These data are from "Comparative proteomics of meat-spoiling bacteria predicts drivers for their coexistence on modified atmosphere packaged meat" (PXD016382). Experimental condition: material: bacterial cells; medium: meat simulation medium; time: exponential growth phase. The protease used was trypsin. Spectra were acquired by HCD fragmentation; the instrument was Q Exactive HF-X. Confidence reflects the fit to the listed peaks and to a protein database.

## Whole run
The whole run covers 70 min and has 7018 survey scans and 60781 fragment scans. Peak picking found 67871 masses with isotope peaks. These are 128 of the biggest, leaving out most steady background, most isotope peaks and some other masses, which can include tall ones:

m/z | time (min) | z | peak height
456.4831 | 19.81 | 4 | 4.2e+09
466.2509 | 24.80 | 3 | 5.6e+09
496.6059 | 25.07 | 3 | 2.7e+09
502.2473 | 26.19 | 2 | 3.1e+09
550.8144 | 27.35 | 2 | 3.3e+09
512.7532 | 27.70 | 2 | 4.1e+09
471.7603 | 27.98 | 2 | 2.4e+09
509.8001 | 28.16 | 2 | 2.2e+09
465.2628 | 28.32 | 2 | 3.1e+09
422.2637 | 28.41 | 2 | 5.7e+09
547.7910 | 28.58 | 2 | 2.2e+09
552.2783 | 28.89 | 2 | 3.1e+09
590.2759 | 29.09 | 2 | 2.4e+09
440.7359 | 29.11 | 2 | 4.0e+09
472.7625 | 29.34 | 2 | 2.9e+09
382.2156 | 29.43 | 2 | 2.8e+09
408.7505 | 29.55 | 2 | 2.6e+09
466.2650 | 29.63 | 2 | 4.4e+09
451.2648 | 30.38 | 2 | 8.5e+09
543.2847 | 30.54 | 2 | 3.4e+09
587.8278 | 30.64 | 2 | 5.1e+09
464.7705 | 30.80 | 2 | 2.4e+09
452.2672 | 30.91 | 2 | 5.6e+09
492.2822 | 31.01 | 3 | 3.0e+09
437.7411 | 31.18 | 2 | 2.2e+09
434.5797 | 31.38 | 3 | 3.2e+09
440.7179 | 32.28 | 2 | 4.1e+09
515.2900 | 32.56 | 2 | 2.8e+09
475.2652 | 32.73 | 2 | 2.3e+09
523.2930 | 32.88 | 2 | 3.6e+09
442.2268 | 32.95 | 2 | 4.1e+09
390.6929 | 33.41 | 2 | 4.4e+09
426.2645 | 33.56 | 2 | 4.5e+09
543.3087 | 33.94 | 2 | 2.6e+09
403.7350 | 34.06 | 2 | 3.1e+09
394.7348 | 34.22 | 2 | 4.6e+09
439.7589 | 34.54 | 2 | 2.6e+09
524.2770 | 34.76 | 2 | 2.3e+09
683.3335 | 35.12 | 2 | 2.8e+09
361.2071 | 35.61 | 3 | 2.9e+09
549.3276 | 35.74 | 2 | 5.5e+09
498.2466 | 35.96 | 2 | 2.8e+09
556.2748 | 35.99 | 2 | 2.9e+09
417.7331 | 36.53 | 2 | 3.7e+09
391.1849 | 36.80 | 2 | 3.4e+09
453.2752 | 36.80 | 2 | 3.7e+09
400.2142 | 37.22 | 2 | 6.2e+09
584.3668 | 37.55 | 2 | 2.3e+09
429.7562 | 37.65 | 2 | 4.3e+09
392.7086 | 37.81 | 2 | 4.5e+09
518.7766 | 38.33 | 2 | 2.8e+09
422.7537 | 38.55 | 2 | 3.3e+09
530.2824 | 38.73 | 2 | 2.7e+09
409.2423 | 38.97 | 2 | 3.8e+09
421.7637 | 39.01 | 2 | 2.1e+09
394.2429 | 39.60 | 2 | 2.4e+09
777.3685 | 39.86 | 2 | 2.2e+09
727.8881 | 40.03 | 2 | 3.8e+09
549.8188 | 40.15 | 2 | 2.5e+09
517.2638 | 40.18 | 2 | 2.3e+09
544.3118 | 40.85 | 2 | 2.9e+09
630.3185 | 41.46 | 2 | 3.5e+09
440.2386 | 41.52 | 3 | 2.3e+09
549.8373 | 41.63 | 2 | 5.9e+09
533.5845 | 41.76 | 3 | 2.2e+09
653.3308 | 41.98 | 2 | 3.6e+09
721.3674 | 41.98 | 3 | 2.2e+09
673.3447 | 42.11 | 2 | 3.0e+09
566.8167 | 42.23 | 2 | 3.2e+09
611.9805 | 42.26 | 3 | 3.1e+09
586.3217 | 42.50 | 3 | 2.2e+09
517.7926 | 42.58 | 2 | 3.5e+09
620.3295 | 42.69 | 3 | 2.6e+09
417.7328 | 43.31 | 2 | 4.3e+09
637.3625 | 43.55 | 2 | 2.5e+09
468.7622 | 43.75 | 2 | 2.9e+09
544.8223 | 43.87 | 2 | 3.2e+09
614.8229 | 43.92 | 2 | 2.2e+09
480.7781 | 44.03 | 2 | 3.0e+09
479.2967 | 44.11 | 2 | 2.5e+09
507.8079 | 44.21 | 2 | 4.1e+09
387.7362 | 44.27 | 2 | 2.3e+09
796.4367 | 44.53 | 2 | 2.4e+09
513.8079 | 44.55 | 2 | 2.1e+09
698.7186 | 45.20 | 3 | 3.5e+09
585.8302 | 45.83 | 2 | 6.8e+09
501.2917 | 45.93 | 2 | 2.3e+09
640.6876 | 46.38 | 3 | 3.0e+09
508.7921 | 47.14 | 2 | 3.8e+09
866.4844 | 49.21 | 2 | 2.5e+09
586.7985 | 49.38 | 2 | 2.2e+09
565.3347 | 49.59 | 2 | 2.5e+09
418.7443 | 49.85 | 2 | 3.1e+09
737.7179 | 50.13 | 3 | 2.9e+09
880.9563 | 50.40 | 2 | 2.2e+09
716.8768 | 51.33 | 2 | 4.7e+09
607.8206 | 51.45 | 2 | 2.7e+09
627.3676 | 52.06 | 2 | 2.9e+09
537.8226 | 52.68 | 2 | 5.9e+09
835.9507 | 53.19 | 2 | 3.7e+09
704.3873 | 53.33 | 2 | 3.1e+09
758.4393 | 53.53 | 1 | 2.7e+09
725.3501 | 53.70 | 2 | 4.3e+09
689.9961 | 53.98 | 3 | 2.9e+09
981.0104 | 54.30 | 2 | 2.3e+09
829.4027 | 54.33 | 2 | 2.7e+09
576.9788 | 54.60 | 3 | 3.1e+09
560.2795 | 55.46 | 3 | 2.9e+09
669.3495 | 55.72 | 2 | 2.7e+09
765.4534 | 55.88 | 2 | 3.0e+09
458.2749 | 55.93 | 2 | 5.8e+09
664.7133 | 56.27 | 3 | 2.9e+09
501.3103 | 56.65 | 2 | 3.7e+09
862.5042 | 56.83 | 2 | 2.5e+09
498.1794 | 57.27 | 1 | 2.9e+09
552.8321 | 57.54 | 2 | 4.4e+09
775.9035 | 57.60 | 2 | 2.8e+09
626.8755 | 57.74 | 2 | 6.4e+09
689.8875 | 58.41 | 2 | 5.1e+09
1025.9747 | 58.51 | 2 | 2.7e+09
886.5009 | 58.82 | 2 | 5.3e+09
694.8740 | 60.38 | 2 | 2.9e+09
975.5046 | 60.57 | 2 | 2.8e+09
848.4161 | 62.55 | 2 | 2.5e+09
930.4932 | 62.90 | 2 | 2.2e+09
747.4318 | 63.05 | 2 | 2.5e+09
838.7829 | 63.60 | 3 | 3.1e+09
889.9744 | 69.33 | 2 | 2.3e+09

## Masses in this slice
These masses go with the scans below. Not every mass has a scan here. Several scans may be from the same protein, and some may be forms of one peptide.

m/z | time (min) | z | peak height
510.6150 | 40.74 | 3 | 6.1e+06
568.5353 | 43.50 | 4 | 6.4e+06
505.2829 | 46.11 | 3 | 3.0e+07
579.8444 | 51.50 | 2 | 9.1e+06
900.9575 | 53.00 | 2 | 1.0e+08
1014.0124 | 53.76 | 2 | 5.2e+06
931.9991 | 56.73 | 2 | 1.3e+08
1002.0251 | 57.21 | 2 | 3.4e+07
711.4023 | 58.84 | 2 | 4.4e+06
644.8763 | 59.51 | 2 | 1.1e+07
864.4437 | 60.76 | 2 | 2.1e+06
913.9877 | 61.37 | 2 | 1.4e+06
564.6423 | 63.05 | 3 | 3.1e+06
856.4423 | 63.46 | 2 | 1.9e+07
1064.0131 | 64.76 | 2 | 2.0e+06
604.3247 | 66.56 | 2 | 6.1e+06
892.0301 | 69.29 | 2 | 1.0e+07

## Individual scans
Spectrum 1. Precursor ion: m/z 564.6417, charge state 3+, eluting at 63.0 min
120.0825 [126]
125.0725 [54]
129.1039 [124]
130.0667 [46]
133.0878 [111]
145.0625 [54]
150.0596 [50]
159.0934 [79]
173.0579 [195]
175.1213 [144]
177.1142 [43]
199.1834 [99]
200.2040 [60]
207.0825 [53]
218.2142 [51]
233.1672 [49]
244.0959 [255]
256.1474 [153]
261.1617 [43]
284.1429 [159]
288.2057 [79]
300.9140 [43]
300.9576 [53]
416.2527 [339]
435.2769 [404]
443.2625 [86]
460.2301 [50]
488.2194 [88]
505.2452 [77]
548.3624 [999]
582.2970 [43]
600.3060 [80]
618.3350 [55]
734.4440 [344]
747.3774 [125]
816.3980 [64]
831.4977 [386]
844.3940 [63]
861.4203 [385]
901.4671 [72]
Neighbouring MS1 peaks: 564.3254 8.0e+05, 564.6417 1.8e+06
Labelled peaks: 548.3624 = y4; 435.2769 = y3; 831.4977 = y6; 861.4203 = b8; 734.4440 = y5; 416.2527 = y6++; 244.0959 = b3; 173.0579 = b2; 284.1429 = internal PW; 256.1474 = internal PW-CO; 175.1213 = y1; 120.0825 = F immonium; 747.3774 = b7; 600.3060 = b6; 159.0934 = W immonium; 288.2057 = y2; 505.2452 = internal KDFN; 844.3940 = b8-NH3; 145.0625 = a2; 233.1672 = internal LF-CO; 582.2970 = b6-H2O; 261.1617 = internal LF
Sequence: DGAIKDFNPWLFLR
Certainty: 0.99
Lower-ranked matches: none
From: Teichoic acid D-alanyltransferase (dltB, A0AB35FYF0)

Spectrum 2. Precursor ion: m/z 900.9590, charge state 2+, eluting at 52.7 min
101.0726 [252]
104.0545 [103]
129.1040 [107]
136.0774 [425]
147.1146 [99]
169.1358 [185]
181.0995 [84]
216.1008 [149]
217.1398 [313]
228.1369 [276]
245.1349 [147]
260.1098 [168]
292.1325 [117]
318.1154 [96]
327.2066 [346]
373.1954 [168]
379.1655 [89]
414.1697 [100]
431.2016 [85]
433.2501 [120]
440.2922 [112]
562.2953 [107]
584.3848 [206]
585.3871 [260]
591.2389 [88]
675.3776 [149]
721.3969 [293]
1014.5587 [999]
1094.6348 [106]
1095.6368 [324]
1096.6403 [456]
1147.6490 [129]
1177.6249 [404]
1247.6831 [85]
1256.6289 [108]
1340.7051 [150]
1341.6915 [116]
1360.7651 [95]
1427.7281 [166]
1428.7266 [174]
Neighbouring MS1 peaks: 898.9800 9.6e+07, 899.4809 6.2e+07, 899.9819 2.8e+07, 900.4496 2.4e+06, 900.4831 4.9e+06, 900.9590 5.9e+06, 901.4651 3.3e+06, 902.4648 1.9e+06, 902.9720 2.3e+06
Labelled peaks: 1256.6289 = y12; 129.1040 = y1-H2O; 104.0545 = M immonium; 147.1146 = y1; 318.1154 = b3; 431.2016 = b4
Sequence: GMEIIPEAVDDANINAK via the M+1 peak
Certainty: 0.15
Lower-ranked matches: MLQSYRKM(ox)NM(ox)PEIK - 0.10
From: 23S rRNA (Uracil(1939)-C(5))-methyltransferase RlmD (rlmD, A0AB35G1U5), if the peptide is right

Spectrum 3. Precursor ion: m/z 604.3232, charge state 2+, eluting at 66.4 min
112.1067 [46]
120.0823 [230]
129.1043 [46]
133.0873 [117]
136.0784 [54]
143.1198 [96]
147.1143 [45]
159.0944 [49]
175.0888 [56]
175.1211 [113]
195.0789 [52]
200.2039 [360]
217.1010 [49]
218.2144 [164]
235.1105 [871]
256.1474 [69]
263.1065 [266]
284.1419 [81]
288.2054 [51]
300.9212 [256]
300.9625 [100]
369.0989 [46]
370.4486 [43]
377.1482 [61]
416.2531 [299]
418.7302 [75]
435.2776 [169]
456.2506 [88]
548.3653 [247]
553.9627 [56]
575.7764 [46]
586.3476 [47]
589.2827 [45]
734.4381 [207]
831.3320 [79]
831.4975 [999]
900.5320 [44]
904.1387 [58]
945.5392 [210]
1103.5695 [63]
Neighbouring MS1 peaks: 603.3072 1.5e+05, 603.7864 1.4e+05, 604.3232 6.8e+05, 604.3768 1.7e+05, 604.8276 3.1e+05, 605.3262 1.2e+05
Relative to scan 1, this peptide measures about 484.27 Da lighter. Shared peaks include scan 1's y1, y2, y3, y4, y5, y6 and y6++. Moved by the same mass: scan 1's b7 to 263.1065 (b2 here), b8 to 377.1482 (b3 here).
Labelled peaks: 831.4975 = y6; 235.1105 = a2; 416.2531 = y6++; 263.1065 = b2; 548.3653 = y4; 120.0823 = F immonium; 945.5392 = y7; 734.4381 = y5; 435.2776 = y3; 175.1211 = y1; 284.1419 = internal PW; 256.1474 = internal PW-CO; 377.1482 = b3; 288.2054 = y2; 159.0944 = W immonium
Sequence: DFNPWLFLR
Certainty: 0.99
Lower-ranked matches: none
From: Teichoic acid D-alanyltransferase (dltB, A0AB35FYF0)

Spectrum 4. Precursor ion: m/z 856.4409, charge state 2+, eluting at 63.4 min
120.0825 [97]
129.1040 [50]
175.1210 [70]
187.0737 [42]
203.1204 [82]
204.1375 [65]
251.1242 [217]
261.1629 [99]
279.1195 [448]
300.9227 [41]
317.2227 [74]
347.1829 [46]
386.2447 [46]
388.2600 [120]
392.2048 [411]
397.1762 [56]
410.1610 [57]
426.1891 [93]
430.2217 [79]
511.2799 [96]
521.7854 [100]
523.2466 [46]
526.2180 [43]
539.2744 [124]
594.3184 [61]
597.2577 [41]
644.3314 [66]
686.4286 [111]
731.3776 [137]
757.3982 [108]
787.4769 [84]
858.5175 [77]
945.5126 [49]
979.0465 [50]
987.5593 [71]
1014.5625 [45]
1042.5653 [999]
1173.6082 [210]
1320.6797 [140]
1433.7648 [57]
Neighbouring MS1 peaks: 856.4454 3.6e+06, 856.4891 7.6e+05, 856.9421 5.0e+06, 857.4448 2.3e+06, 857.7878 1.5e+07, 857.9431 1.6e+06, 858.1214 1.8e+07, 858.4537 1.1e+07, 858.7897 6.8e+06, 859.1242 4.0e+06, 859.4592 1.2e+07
Labelled peaks: 1042.5653 = y10; 279.1195 = b2; 392.2048 = b3; 251.1242 = a2; 1173.6082 = y11; 1320.6797 = y12; 731.3776 = y7; 539.2744 = b4; 521.7854 = y10++; 261.1629 = internal LF; 120.0825 = F immonium; 511.2799 = a4; 175.1210 = y1; 1433.7648 = y13; 945.5126 = y9; 523.2466 = internal MLFM
Sequence: FMLFMPTISSGPIDR
Certainty: 0.99
Lower-ranked matches: none
From: Teichoic acid D-alanyltransferase (dltB, A0AB35FYF0)

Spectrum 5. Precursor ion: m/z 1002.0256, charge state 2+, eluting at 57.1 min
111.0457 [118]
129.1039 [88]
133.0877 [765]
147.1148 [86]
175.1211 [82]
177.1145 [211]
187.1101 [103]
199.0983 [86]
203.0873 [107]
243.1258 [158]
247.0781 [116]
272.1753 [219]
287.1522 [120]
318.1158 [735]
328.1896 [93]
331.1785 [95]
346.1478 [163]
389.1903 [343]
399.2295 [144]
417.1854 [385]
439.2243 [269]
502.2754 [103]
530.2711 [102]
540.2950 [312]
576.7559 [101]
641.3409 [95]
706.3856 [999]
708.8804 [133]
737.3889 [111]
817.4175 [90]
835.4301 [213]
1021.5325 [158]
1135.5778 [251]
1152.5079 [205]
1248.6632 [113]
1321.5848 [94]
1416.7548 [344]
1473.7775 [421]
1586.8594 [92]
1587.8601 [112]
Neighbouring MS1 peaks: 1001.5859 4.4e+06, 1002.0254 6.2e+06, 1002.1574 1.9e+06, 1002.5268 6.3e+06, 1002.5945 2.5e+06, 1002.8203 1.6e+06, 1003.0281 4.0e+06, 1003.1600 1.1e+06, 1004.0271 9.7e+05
Labelled peaks: nothing assigned
Sequence: unknown

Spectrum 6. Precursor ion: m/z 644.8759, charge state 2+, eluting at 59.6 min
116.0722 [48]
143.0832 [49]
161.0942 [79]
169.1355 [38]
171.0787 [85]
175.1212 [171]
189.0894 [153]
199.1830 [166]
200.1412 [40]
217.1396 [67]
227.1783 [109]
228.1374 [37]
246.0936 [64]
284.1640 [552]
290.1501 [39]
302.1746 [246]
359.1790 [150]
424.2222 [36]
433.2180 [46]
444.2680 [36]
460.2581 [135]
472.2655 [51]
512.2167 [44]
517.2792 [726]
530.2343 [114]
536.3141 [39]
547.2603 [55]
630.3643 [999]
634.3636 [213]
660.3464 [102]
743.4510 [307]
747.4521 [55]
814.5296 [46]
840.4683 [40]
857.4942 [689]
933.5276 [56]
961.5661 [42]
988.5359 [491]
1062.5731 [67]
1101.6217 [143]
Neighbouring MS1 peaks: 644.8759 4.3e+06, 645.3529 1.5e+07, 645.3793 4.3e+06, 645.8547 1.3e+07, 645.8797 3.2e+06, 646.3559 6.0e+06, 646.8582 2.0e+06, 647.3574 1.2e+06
Labelled peaks: 634.3636 = y5; 199.1830 = a2; 227.1783 = b2; 1062.5731 = y8; 933.5276 = y7; 747.4521 = y6; 961.5661 = b8-H2O; 424.2222 = y3
Sequence: ILEWLPINYK
Certainty: 0.90
Lower-ranked matches: none
From: Esterase family protein (KII88_04350, A0AB35FZA4)
Probable co-eluting peptide: STLMNIIGGLDR [z=2] - 175.1212 = y1; 189.0894 = b2; 290.1501 = y2; 302.1746 = b3; 433.2180 = b4; 460.2581 = y4; 517.2792 = y5; 547.2603 = b5; 630.3643 = y6; 660.3464 = b6; 743.4510 = y7; 857.4942 = y8; 988.5359 = y9; 1101.6217 = y10

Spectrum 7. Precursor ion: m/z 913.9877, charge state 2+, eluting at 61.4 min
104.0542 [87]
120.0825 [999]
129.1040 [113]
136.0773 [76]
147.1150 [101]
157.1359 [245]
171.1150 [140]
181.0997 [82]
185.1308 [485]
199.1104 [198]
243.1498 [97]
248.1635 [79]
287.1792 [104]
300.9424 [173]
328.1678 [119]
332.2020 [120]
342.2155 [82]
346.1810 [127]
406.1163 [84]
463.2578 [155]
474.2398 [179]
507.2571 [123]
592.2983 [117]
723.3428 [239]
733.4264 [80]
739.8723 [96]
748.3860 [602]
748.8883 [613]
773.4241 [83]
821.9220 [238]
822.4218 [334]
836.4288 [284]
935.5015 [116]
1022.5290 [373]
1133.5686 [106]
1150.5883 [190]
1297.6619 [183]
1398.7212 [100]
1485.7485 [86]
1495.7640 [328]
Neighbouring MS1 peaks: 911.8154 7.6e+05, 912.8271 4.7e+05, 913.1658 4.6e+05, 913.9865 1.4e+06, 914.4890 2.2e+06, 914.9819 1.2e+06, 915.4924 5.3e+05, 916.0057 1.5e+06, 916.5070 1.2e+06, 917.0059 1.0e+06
Labelled peaks: 120.0825 = F immonium; 748.8883 = y13++ 13C; 748.3860 = y13++; 185.1308 = b2; 1022.5290 = y9; 822.4218 = y14++ 13C; 1495.7640 = y13; 836.4288 = y7; 157.1359 = a2; 723.3428 = y6; 821.9220 = y14++; 199.1104 = internal PT; 1150.5883 = y10; 1297.6619 = y11; 474.2398 = internal PTFQ; 463.2578 = y4; 171.1150 = internal PT-CO; 346.1810 = internal FPT; 332.2020 = b3; 328.1678 = internal FPT-H2O; 592.2983 = y5; 935.5015 = y8; 129.1040 = y1-H2O; 1133.5686 = y10-NH3; 147.1150 = y1; 1398.7212 = y12; 739.8723 = y13-NH3++; 104.0542 = M immonium; 181.0997 = internal PT-H2O; 248.1635 = y2
Sequence: ALFPTFQSVIMENTTK
Certainty: 0.99
Lower-ranked matches: none
From: MFS transporter (KII88_06425, A0AB35G058)

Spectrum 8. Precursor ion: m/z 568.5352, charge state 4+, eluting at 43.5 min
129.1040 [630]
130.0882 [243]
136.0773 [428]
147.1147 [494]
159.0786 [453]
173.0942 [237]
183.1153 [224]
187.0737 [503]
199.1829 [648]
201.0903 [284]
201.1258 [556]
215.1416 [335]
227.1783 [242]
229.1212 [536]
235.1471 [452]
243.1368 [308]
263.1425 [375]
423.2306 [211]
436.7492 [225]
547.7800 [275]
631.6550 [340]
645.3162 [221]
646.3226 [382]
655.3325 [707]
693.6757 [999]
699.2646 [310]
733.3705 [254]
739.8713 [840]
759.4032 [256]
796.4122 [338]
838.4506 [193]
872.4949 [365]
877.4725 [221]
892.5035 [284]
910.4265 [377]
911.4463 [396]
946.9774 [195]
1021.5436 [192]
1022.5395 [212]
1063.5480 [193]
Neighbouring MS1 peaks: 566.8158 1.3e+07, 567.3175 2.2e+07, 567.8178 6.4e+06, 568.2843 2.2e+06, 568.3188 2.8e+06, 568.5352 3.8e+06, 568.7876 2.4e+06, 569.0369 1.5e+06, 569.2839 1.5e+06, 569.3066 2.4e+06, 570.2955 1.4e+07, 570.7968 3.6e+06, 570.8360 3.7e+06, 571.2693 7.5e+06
Labelled peaks: nothing assigned
Sequence: no peptide assigned

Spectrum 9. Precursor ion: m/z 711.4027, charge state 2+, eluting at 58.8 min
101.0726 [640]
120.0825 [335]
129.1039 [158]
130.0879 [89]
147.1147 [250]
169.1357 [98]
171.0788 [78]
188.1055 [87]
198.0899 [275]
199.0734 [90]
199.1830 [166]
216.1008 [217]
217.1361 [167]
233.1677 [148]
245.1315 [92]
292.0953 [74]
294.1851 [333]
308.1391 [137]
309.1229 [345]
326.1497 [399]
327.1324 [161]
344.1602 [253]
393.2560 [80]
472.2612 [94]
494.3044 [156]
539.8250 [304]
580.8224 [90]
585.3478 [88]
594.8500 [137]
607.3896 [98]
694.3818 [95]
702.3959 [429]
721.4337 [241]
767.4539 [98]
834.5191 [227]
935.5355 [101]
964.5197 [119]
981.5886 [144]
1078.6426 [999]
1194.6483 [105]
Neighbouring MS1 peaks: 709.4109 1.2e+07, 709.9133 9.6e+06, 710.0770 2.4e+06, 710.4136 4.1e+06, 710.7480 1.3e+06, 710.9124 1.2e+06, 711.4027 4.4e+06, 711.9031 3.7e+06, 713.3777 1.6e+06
Labelled peaks: 1078.6426 = y9; 101.0726 = a1; 702.3959 = precursor-H2O++; 326.1497 = b3-H2O; 120.0825 = F immonium; 294.1851 = y2; 539.8250 = y9++; 198.0899 = b2-H2O; 344.1602 = b3; 147.1147 = y1; 721.4337 = y6; 834.5191 = y7; 216.1008 = b2; 217.1361 = internal PF-CO; 327.1324 = b3-NH3; 129.1039 = y1-H2O; 494.3044 = y4; 981.5886 = y8; 594.8500 = y10-H2O++; 607.3896 = y5; 472.2612 = internal PFLN; 245.1315 = internal PF; 199.0734 = b2-NH3; 130.0879 = y1-NH3; 585.3478 = internal PFLNL; 188.1055 = a2; 393.2560 = y3
Sequence: QSQPFLNLTVFK
Certainty: 0.99
Lower-ranked matches: none
From: MFS transporter (KII88_06425, A0AB35G058)

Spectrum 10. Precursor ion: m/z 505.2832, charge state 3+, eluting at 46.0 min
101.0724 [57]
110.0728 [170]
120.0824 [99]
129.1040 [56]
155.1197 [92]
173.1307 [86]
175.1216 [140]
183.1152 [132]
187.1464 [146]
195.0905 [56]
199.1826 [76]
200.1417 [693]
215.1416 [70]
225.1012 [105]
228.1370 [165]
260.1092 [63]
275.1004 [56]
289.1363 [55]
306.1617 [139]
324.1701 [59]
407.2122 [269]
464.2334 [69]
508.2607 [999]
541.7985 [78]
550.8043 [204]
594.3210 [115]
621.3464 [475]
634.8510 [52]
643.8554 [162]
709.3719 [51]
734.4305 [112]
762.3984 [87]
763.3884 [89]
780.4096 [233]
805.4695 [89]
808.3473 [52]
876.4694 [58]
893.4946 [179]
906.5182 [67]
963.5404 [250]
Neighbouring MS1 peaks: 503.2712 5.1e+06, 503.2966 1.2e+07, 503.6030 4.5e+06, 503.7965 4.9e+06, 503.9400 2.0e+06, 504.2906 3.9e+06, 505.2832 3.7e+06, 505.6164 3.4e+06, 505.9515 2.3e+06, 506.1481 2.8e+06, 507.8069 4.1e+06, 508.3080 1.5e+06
Labelled peaks: 508.2607 = y4; 200.1417 = a2; 621.3464 = y5; 407.2122 = y3; 963.5404 = y9; 780.4096 = b8; 550.8043 = y10++; 893.4946 = b9; 110.0728 = H immonium; 228.1370 = b2; 643.8554 = y12++; 187.1464 = internal IT-CO; 175.1216 = y1; 306.1617 = y2; 594.3210 = y11++; 734.4305 = y6; 225.1012 = internal SH; 763.3884 = b8-NH3; 805.4695 = y7; 762.3984 = b8-H2O; 541.7985 = y10-H2O++; 215.1416 = internal IT; 906.5182 = y8; 324.1701 = internal VSH; 876.4694 = b9-NH3; 195.0905 = internal HG; 289.1363 = y2-NH3; 634.8510 = y12-H2O++; 709.3719 = b7
Sequence: NLVSHGTALITTMR
Certainty: 0.99
Lower-ranked matches: none
From: MFS transporter (KII88_06425, A0AB35G058)

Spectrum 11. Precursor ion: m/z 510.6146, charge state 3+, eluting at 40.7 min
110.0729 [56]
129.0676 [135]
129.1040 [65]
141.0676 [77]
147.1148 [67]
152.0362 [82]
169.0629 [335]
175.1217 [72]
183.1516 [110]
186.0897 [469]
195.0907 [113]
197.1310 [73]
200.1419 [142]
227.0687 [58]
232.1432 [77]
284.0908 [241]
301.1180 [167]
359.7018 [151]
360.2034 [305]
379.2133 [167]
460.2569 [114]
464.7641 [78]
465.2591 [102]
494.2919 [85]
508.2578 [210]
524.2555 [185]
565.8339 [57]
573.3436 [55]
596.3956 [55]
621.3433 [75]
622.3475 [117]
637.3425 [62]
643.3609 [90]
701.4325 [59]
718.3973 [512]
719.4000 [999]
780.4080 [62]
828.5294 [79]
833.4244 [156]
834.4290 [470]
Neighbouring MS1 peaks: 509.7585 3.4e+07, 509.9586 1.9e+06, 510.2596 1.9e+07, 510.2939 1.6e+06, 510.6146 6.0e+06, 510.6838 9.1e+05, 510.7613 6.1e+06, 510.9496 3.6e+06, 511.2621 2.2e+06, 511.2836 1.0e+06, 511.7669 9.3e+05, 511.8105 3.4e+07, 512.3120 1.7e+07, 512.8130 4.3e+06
Against scan 10, this peptide measures about 15.99 Da heavier. The peaks in common include that scan's b8 and y1. Shifted by that mass: that scan's y4 to 524.2555, y5 to 637.3425.
Labelled peaks: 524.2555 = y4; 200.1419 = a2; 175.1217 = y1; 780.4080 = b8; 637.3425 = y5; 110.0729 = H immonium
Sequence: NLVSHGTALITTM(ox)R
Certainty: 0.90
Lower-ranked matches: none
From: MFS transporter (KII88_06425, A0AB35G058)

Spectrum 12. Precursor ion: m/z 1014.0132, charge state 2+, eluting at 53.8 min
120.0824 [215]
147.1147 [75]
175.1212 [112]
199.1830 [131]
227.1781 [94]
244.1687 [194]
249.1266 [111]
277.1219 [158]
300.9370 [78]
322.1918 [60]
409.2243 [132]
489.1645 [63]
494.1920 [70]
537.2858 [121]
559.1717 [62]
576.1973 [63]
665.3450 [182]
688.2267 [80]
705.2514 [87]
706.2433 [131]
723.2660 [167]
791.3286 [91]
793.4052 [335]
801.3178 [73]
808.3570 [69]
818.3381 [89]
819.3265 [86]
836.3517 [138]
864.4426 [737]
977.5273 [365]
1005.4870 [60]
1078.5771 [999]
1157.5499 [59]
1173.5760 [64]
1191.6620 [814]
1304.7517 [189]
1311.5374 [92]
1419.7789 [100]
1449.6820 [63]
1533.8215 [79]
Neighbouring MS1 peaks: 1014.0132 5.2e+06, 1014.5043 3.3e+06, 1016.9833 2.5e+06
Labelled peaks: 1078.5771 = y9; 1191.6620 = y10; 864.4426 = y7; 977.5273 = y8; 793.4052 = y6; 120.0824 = F immonium; 1304.7517 = y11; 665.3450 = y5; 723.2660 = b7; 836.3517 = b8; 409.2243 = y3; 706.2433 = b7-NH3; 199.1830 = internal II-CO; 537.2858 = y4; 175.1212 = y1; 1419.7789 = y12; 227.1781 = internal II; 818.3381 = b8-H2O; 705.2514 = b7-H2O; 819.3265 = b8-NH3; 1533.8215 = y13; 494.1920 = b5; 808.3570 = a8; 1005.4870 = precursor-NH3++; 322.1918 = y2
Sequence: FSGSDNDIITLAQQQSFR
Certainty: 0.99
Lower-ranked matches: none
From: Esterase family protein (KII88_04350, A0AB35FZA4)

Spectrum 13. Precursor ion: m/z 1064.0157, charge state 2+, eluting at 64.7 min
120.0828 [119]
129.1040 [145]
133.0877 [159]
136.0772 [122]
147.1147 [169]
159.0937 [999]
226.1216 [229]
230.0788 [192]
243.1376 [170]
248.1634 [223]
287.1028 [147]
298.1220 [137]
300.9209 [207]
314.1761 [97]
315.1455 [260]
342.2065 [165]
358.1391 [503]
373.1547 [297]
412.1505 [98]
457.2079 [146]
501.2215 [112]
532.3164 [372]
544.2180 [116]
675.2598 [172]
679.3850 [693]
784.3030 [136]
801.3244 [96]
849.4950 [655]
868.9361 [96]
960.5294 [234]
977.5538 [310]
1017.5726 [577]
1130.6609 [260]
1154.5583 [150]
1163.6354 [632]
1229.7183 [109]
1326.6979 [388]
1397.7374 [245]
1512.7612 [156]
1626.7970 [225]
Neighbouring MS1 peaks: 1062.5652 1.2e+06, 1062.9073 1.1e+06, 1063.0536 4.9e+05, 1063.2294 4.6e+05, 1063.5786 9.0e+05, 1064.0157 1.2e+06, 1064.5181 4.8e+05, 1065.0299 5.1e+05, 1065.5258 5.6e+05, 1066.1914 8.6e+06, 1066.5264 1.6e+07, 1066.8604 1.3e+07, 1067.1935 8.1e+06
Labelled peaks: 159.0937 = W immonium; 679.3850 = y6; 849.4950 = y8; 1163.6354 = y10; 358.1391 = internal QND; 1326.6979 = y11; 532.3164 = y5; 977.5538 = y9; 373.1547 = b3; 1397.7374 = y12; 960.5294 = y9-NH3; 1626.7970 = y14; 248.1634 = y2; 230.0788 = internal ND; 147.1147 = y1; 1512.7612 = y13; 129.1040 = y1-H2O; 784.3030 = b7-NH3; 136.0772 = Y immonium; 120.0828 = F immonium; 544.2180 = internal WQND; 868.9361 = y15-H2O++; 801.3244 = b7
Sequence: DAWQNDAYWQGIFGNLTK
Certainty: 0.99
Lower-ranked matches: none
From: Esterase family protein (KII88_04350, A0AB35FZA4)

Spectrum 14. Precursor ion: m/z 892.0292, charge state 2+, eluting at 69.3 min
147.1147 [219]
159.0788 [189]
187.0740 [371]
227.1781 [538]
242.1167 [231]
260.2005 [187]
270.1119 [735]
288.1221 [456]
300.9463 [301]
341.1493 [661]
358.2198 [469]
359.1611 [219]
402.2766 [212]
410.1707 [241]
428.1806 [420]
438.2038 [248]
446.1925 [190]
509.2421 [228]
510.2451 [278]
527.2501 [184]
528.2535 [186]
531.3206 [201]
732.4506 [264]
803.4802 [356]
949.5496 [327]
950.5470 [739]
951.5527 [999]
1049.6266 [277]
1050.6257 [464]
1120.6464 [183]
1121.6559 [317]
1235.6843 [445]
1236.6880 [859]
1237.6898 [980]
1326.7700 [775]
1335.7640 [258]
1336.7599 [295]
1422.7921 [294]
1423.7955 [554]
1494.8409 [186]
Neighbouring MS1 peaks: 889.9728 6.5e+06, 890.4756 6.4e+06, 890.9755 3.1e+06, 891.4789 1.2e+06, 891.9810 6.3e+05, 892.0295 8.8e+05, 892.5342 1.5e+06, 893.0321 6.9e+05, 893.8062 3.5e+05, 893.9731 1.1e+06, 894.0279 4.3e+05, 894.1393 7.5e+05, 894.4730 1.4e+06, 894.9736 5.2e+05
Labelled peaks: 1326.7700 = y12; 227.1781 = b2; 358.2198 = b3; 1494.8409 = b14-NH3
Sequence: LLMVPAAIFLSQLNPR
Certainty: 0.25
Lower-ranked matches: none
From: MFS transporter (KII88_06425, A0AB35G058), if the peptide is right

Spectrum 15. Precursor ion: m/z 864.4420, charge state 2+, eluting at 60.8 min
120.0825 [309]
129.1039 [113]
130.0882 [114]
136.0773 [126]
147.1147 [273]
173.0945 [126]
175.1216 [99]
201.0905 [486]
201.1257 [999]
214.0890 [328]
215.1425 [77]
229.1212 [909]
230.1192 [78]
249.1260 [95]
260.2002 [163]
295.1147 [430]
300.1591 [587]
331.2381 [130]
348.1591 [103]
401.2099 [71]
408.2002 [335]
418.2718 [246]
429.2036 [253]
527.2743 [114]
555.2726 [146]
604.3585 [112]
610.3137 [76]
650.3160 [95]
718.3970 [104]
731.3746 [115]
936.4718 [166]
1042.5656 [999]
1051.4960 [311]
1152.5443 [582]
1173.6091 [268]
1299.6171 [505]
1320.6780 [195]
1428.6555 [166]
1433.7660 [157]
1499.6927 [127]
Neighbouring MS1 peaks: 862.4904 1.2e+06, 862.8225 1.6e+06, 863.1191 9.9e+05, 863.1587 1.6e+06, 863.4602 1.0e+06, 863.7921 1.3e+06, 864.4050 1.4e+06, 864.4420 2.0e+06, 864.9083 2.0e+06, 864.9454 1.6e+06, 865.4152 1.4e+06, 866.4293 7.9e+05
Against scan 4, the neutral mass is about 16.00 Da heavier. Shared peaks include that scan's y1, y7, y10, y11, y12 and y13. Shifted by that mass: scan 4's b2 to 295.1147, b3 to 408.2002, b4 to 555.2726.
Labelled peaks: 1042.5656 = y10; 295.1147 = b2; 408.2002 = b3; 120.0825 = F immonium; 1173.6091 = y11; 1320.6780 = y12; 1433.7660 = y13; 555.2726 = b4; 731.3746 = y7; 527.2743 = a4; 175.1216 = y1
Sequence: FM(ox)LFMPTISSGPIDR
Certainty: 0.90
Lower-ranked matches: none
From: Teichoic acid D-alanyltransferase (dltB, A0AB35FYF0)

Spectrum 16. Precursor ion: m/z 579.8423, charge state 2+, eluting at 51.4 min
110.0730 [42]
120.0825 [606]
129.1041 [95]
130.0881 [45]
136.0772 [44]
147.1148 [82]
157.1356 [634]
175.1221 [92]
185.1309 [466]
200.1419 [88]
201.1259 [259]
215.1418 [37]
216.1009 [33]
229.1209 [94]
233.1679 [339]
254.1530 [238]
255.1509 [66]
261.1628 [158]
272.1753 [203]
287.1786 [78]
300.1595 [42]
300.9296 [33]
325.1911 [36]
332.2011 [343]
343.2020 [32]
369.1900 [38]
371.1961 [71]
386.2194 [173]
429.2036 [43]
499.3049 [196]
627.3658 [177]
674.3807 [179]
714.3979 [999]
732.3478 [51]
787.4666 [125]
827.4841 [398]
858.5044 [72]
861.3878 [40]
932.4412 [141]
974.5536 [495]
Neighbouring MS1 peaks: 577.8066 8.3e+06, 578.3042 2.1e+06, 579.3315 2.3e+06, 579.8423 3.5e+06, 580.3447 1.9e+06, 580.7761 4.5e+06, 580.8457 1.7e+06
Labelled peaks: 714.3979 = y6; 157.1356 = a2; 120.0825 = F immonium; 974.5536 = y8; 185.1309 = b2; 827.4841 = y7; 332.2011 = b3; 233.1679 = internal IF-CO; 201.1259 = internal LS; 272.1753 = y2; 499.3049 = y4; 627.3658 = y5; 386.2194 = y3; 261.1628 = internal IF; 175.1221 = y1; 255.1509 = y2-NH3; 369.1900 = y3-NH3; 325.1911 = internal LNP; 216.1009 = internal SQ
Sequence: AIFLSQLNPR
Certainty: 0.99
Lower-ranked matches: none
From: MFS transporter (KII88_06425, A0AB35G058)

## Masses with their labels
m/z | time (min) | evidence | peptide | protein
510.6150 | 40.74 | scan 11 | NLVSHGTALITTM(ox)R | MFS transporter (A0AB35G058)
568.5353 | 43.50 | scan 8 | unassigned | -
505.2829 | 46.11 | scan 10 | NLVSHGTALITTMR | MFS transporter (A0AB35G058)
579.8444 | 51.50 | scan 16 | AIFLSQLNPR | MFS transporter (A0AB35G058)
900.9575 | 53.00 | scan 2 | GMEIIPEAVDDANINAK via the M+1 peak (only a guess) | rlmD, if the peptide is right
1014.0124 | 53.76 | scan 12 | FSGSDNDIITLAQQQSFR | Esterase family protein (A0AB35FZA4)
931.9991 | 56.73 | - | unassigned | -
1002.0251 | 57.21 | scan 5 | unassigned | -
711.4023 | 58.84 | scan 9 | QSQPFLNLTVFK | MFS transporter (A0AB35G058)
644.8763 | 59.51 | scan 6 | ILEWLPINYK | Esterase family protein (A0AB35FZA4)
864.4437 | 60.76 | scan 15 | FM(ox)LFMPTISSGPIDR | dltB
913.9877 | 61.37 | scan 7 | ALFPTFQSVIMENTTK | MFS transporter (A0AB35G058)
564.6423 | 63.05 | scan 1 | DGAIKDFNPWLFLR | dltB
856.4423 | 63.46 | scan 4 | FMLFMPTISSGPIDR | dltB
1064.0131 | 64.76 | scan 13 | DAWQNDAYWQGIFGNLTK | Esterase family protein (A0AB35FZA4)
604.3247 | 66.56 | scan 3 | DFNPWLFLR | dltB
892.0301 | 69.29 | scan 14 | LLMVPAAIFLSQLNPR (only a guess) | MFS transporter (A0AB35G058), if the peptide is right

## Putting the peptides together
- Scans 1, 3, 4 and 15: 3 peptides of Teichoic acid D-alanyltransferase (dltB, A0AB35FYF0). These scans cover residues 137-165 of its 401 residues.
- Scans 6, 12 and 13: 3 peptides of Esterase family protein (KII88_04350, A0AB35FZA4). These scans cover residues 161-196 and 252-261 of its 267 residues.
- Scans 7, 9, 10, 11 and 16: 4 peptides of MFS transporter (KII88_06425, A0AB35G058). These scans cover residues 114-129, 247-258, 306-315 and 383-396 of its 453 residues. Scan 14 may belong here too.